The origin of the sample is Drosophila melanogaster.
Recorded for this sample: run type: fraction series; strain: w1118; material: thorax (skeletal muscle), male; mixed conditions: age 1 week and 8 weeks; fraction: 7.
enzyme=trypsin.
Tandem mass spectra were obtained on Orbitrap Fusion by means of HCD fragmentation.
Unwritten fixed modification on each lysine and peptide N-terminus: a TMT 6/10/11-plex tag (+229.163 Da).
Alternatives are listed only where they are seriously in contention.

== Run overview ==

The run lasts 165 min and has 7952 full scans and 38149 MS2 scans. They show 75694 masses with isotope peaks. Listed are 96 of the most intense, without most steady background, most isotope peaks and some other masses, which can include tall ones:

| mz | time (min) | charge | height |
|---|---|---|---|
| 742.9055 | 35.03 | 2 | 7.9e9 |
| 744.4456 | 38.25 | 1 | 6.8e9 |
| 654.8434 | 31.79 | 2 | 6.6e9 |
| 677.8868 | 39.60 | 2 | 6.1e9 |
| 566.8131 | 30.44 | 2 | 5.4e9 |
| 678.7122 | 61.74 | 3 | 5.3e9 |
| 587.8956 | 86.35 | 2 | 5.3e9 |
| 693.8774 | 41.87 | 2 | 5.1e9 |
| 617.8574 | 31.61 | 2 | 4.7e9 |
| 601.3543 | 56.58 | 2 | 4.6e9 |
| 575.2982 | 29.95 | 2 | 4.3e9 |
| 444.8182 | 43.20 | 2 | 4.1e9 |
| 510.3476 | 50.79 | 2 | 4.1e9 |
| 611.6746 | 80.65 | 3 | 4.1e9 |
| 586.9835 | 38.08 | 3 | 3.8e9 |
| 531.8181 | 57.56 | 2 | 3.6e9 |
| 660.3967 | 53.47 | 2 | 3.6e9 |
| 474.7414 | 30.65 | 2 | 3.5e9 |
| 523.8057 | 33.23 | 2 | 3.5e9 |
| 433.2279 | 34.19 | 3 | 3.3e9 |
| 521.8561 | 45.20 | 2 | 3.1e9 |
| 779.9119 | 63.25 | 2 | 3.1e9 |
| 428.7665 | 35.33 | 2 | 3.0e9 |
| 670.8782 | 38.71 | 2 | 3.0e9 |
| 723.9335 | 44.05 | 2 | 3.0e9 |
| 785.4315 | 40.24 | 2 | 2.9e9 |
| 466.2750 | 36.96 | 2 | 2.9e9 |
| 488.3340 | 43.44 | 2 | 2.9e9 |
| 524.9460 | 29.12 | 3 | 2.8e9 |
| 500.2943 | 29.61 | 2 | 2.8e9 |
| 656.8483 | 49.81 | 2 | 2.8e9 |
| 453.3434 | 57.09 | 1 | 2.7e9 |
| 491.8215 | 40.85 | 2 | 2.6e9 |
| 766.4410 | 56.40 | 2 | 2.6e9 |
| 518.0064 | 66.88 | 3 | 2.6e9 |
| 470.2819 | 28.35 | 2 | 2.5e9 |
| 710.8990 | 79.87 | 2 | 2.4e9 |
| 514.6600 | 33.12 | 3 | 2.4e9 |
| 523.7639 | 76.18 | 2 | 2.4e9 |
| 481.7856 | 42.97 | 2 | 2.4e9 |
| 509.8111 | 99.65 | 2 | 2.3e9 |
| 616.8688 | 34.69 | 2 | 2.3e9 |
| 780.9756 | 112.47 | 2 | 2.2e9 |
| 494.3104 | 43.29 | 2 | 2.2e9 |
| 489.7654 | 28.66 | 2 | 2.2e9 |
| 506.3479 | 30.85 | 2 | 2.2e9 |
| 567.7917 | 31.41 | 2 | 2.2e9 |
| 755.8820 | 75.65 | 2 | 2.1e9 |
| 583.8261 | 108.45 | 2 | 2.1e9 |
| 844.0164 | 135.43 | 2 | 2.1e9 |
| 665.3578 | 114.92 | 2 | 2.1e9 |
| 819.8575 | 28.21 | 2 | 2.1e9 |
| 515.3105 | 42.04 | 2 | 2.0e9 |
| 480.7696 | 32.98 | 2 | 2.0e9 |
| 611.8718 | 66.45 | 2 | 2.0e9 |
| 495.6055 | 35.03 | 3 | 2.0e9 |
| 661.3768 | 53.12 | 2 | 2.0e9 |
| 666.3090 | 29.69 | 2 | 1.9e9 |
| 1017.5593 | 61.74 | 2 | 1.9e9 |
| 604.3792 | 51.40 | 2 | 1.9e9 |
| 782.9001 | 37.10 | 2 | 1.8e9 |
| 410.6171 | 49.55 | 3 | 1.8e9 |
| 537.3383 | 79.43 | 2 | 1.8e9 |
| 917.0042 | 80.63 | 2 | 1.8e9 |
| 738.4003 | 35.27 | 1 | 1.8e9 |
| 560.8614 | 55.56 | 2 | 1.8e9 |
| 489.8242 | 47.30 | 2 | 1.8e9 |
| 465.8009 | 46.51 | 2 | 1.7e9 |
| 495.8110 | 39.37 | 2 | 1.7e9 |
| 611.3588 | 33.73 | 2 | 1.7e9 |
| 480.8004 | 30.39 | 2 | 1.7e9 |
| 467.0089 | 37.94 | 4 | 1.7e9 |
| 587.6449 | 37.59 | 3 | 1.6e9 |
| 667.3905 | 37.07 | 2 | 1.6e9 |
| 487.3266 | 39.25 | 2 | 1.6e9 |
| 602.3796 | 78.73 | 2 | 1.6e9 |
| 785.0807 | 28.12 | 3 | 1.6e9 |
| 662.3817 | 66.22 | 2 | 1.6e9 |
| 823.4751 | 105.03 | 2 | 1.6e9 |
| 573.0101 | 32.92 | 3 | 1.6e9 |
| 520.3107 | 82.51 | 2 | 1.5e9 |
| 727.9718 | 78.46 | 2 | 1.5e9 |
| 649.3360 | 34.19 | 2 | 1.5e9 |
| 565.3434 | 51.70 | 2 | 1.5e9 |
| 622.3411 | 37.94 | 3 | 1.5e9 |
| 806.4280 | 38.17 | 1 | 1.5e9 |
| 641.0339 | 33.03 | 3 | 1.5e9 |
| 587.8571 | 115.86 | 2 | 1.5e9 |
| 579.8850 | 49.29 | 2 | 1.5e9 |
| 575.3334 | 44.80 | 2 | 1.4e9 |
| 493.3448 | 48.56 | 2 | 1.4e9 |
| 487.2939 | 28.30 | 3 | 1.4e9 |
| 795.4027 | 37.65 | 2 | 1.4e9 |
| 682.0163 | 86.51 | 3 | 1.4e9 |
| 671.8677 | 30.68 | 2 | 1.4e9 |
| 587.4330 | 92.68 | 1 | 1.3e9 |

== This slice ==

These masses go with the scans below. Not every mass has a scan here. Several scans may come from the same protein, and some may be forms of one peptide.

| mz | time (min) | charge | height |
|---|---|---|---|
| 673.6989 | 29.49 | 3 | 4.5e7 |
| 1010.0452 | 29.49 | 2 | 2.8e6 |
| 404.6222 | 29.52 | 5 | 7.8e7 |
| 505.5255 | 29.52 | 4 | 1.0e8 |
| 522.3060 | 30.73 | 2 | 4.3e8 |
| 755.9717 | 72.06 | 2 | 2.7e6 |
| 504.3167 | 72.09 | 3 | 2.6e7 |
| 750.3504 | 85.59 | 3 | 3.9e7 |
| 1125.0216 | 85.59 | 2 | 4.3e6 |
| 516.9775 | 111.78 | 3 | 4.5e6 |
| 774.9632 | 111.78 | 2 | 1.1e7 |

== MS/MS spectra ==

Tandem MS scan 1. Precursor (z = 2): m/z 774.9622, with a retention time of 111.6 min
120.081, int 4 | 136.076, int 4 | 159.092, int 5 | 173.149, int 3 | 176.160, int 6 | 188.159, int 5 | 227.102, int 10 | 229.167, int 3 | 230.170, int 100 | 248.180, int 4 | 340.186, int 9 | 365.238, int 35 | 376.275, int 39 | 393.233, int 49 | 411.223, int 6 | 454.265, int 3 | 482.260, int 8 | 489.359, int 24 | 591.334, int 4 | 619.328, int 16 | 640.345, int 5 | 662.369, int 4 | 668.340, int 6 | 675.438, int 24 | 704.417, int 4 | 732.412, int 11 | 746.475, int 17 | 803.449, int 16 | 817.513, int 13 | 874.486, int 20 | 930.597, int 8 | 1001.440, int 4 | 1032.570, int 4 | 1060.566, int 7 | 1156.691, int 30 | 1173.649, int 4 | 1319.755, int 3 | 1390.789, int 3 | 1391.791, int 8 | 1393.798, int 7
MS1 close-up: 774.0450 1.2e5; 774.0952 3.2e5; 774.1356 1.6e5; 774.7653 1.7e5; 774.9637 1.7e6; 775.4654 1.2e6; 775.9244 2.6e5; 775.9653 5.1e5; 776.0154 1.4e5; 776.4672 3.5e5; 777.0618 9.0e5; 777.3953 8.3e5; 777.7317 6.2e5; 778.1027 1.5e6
ID: YPELAAWIK
Reliability: secure, 99%
Runners-up: none
Labelled peaks:
mz,ion
136.08,Imm-Y
159.09,Imm-W
227.10,internal-PE
230.17,whole tag
340.19,internal-PEL
365.24,a1
376.28,y1
393.23,b1
411.22,internal-PELA
482.26,internal-PELAA
489.36,y2
591.33,a3
619.33,b3
668.34,internal-PELAAW
675.44,y3
704.42,a4
732.41,b4
746.48,y4
803.45,b5
817.51,y5
874.49,b6
930.60,y6
1032.57,a7
1060.57,b7
1156.69,y8
1173.65,b8

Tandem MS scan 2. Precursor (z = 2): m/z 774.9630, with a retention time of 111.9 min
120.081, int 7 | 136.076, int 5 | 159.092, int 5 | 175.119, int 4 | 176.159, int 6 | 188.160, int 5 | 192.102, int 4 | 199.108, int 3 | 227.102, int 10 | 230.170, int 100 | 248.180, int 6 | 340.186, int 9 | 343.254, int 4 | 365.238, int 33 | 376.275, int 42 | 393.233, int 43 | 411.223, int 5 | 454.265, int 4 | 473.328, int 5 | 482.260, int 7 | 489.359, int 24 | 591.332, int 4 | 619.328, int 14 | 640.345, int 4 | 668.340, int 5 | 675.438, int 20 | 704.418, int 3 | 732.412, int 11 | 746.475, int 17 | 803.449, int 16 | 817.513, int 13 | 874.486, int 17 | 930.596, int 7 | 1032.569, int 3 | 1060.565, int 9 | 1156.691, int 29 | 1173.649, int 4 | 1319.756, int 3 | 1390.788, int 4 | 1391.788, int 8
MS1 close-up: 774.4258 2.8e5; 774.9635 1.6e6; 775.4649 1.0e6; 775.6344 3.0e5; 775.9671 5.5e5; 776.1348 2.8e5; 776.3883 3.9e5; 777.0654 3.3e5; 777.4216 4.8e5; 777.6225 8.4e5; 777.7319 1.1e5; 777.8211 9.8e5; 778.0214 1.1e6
Same precursor as scan 1 and at about the same time. The peaks in common include scan 1's b8, y1, y2, y3, y4, y5, y6 and y8.
ID: YPELAAWIK
Reliability: secure, 99%
Runners-up: none
Labelled peaks:
mz,ion
136.08,Imm-Y
159.09,Imm-W
199.11,internal-PE-CO
227.10,internal-PE
230.17,whole tag
340.19,internal-PEL
365.24,a1
376.28,y1
393.23,b1
411.22,internal-PELA
482.26,internal-PELAA
489.36,y2
591.33,a3
619.33,b3
668.34,internal-PELAAW
675.44,y3
704.42,a4
732.41,b4
746.48,y4
803.45,b5
817.51,y5
874.49,b6
930.60,y6
1032.57,a7
1060.57,b7
1156.69,y8
1173.65,b8

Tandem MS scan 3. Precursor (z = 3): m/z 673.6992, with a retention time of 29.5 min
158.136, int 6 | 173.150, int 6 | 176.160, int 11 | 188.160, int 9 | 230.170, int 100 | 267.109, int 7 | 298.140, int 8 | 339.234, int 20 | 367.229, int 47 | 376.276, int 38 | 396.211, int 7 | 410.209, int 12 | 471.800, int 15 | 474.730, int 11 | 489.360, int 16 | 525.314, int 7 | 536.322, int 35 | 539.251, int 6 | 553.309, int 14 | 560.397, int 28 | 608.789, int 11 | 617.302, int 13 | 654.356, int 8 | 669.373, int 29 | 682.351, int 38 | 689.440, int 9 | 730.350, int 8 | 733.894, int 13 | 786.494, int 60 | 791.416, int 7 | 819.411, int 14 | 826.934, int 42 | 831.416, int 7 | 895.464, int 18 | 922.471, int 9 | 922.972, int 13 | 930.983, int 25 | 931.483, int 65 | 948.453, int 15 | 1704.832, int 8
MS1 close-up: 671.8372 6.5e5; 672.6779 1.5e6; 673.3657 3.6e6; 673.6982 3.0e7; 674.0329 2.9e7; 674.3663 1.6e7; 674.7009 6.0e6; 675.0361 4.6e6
ID: HWEHEERPEAIK
Reliability: secure, 99%
Runners-up: none
Labelled peaks:
mz,ion
230.17,whole tag
267.11,internal-EH
298.14,internal-PEA
339.23,a1
367.23,b1
376.28,y1
410.21,b4++
471.80,y6++
474.73,b5++
489.36,y2
525.31,a2
536.32,y7++
539.25,b6++
553.31,b2
560.40,y3
608.79,b7-NH3++
617.30,b7++
654.36,a3
669.37,y9++
682.35,b3
689.44,y4
730.35,b9++
733.89,y10++
786.49,y5
791.42,a4
819.41,b4
826.93,y11++
948.45,b5

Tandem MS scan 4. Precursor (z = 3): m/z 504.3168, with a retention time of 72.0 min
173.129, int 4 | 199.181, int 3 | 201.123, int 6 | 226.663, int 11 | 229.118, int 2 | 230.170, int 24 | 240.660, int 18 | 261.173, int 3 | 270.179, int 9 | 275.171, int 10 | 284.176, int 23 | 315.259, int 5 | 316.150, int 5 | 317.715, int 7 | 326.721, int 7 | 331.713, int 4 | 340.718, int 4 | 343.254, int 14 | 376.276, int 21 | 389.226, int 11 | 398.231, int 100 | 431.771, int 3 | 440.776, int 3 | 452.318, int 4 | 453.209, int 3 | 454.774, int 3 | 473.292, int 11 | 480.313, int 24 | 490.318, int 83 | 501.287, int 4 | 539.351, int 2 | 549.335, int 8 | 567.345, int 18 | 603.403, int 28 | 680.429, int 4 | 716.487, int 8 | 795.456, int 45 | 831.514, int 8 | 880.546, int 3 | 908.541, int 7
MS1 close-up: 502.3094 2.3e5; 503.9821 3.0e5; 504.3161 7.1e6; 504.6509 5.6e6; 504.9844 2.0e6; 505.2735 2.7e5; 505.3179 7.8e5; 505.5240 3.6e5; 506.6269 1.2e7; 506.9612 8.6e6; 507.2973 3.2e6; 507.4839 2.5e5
ID: LHSLDLINK
Reliability: secure, 99%
Runners-up: none
Labelled peaks:
mz,ion
173.13,internal-SL-CO
201.12,internal-SL
229.12,internal-LD
230.17,whole tag
240.66,b2++
275.17,b3-H2O++
284.18,b3++
315.26,a1
316.15,internal-SLD
331.71,b4-H2O++
340.72,b4++
343.25,b1
376.28,y1
389.23,b5-H2O++
398.23,b5++
452.32,a2
453.21,internal-HSLD
454.77,b6++
473.29,y2-NH3
480.31,b2
490.32,y2
539.35,a3
549.34,b3-H2O
567.35,b3
603.40,y3
680.43,b4
716.49,y4
795.46,b5
831.51,y5
880.55,a6
908.54,b6

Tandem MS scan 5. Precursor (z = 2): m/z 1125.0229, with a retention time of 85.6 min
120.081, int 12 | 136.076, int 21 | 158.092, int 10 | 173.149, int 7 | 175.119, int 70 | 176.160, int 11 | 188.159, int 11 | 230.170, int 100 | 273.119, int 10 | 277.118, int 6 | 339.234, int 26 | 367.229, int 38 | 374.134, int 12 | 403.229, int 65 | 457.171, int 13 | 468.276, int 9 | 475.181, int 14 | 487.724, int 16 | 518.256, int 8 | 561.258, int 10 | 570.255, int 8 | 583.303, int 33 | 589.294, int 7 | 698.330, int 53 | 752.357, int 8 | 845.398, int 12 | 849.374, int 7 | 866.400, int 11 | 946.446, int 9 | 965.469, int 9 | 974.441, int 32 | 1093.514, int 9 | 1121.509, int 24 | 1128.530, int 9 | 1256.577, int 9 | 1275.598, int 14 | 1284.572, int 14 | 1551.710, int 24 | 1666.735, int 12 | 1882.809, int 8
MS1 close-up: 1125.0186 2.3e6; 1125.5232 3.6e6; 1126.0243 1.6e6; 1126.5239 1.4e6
ID: HTDDFEFYVNYADLDR
Reliability: secure, 99%
Runners-up: none
Labelled peaks:
mz,ion
120.08,Imm-F
136.08,Imm-Y
158.09,y1-NH3
175.12,y1
230.17,whole tag
273.12,y2-NH3
277.12,internal-FE
339.23,a1
367.23,b1
403.23,y3
468.28,b2
518.26,y4
583.30,b3
589.29,y5
698.33,b4
752.36,y6
845.40,b5
849.37,y7-NH3
866.40,y7
946.45,a6
965.47,y8
974.44,b6
1093.51,a7
1121.51,b7
1128.53,y9
1256.58,a8
1275.60,y10
1284.57,b8
1551.71,y12
1666.74,y13
1882.81,y15

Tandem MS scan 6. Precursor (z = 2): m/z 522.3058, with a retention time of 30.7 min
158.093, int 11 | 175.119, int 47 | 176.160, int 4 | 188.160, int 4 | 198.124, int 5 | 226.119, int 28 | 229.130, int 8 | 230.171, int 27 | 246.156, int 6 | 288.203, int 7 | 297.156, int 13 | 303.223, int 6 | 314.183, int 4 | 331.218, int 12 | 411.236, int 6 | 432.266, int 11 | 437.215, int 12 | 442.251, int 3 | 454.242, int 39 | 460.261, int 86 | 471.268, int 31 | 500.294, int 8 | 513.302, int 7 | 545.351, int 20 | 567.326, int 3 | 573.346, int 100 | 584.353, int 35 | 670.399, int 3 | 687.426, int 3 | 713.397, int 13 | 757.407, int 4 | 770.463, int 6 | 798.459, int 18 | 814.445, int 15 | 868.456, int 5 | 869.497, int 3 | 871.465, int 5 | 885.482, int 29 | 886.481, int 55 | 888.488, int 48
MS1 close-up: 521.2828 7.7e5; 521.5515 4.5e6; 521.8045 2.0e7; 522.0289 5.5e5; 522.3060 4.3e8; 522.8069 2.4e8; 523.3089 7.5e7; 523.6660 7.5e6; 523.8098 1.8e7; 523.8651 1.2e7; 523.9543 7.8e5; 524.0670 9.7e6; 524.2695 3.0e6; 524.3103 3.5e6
ID: TEIPQAR
Reliability: secure, 99%
Runners-up: none
Labelled peaks:
mz,ion
158.09,y1-NH3
175.12,y1
198.12,internal-PQ-CO
226.12,internal-PQ
229.13,y2-NH3
230.17,whole tag
246.16,y2
297.16,internal-PQA
303.22,a1
331.22,b1
432.27,a2
442.25,b2-H2O
454.24,y4-NH3
460.26,b2
471.27,y4
513.30,prec-H2O++
545.35,a3
567.33,y5-NH3
573.35,b3
584.35,y5
670.40,b4
713.40,y6
770.46,a5
798.46,b5
869.50,b6

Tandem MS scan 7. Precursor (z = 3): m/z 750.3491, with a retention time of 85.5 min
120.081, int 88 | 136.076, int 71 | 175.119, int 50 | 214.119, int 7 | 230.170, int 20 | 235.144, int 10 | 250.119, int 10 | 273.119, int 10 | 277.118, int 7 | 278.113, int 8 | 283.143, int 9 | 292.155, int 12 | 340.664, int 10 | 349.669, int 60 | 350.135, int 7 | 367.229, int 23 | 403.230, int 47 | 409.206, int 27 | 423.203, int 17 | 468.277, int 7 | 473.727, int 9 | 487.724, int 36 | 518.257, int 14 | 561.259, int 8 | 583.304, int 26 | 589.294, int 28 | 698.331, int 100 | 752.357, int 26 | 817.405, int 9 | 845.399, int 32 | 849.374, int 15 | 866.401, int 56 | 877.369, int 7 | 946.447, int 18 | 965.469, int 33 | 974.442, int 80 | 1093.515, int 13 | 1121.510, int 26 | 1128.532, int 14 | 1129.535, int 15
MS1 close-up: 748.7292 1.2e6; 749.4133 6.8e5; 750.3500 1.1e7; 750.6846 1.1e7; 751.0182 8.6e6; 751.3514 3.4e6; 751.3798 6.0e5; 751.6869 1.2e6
The same neutral mass as scan 5, in a different charge state and at about the same time. The peaks in common include that scan's y1, y3, y4, y5, y6, y7, y8 and y9.
ID: HTDDFEFYVNYADLDR
Reliability: secure, 99%
Runners-up: none
Labelled peaks:
mz,ion
120.08,Imm-F
136.08,Imm-Y
175.12,y1
214.12,internal-VN
230.17,whole tag
250.12,internal-NY-CO
273.12,y2-NH3
277.12,internal-FE
278.11,internal-NY
292.16,b3++
340.66,b4-H2O++
349.67,b4++
350.14,internal-YAD
367.23,b1
403.23,y3
423.20,b5++
468.28,b2
487.72,b6++
518.26,y4
561.26,b7++
583.30,b3
589.29,y5
698.33,b4
752.36,y6
817.41,a5
845.40,b5
849.37,y7-NH3
866.40,y7
946.45,a6
965.47,y8
974.44,b6
1093.52,a7
1121.51,b7
1128.53,y9
1129.54,y9 iso1

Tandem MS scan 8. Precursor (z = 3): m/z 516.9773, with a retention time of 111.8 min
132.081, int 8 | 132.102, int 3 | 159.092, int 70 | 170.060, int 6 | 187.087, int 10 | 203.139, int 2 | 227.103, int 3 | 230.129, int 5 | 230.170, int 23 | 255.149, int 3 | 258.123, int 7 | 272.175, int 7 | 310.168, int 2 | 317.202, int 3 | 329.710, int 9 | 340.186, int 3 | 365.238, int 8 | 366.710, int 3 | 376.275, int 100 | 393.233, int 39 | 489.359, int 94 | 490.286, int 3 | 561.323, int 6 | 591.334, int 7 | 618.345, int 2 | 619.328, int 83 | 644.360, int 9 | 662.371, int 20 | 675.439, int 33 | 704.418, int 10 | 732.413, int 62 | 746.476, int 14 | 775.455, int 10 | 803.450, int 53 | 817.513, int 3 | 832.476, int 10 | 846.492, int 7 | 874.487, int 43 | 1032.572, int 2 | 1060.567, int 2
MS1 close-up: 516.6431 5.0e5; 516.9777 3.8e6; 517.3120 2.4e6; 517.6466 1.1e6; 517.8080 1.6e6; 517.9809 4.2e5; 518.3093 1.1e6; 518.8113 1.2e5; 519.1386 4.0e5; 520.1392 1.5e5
Same neutral mass as scan 1, in a different charge state and at about the same time. Recurring here: scan 1's b5, b6, b7, y1, y2, y3, y4 and y5.
ID: YPELAAWIK
Reliability: secure, 99%
Runners-up: none
Labelled peaks:
mz,ion
159.09,Imm-W
227.10,internal-PE
230.13,internal-AW-CO
230.17,whole tag
258.12,internal-AW
329.71,y3-NH3++
340.19,internal-PEL
365.24,a1
376.28,y1
393.23,b1
489.36,y2
490.29,b2
591.33,a3
619.33,b3
675.44,y3
704.42,a4
732.41,b4
746.48,y4
775.46,a5
803.45,b5
817.51,y5
846.49,a6
874.49,b6
1032.57,a7
1060.57,b7

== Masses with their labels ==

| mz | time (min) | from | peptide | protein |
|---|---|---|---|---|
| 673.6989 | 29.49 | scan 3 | HWEHEERPEAIK | Grp170 |
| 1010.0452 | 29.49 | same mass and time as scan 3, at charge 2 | HWEHEERPEAIK | Grp170 |
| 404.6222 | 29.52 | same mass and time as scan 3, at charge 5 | HWEHEERPEAIK | Grp170 |
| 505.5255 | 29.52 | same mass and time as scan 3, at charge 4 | HWEHEERPEAIK | Grp170 |
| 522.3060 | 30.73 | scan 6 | TEIPQAR | GstE3 |
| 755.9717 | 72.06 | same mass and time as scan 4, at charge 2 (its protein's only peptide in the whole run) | LHSLDLINK | Cand1 (rests on one peptide) |
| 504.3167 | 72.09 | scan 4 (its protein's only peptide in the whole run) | LHSLDLINK | Cand1 (rests on one peptide) |
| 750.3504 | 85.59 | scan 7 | HTDDFEFYVNYADLDR | Grp170 |
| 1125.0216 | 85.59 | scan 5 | HTDDFEFYVNYADLDR | Grp170 |
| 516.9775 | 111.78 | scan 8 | YPELAAWIK | GstE3 |
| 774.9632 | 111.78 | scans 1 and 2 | YPELAAWIK | GstE3 |

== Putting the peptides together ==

- Scans 1, 2, 6 and 8: 2 peptides of FI01423p (GstE3, A1ZB68). These scans cover residues 124-130 and 181-189 of its 220 residues.
- Scans 3, 5 and 7: 2 peptides of Hypoxia up-regulated protein 1 (Grp170, O46067). These scans cover residues 469-484 and 750-761 of its 923 residues.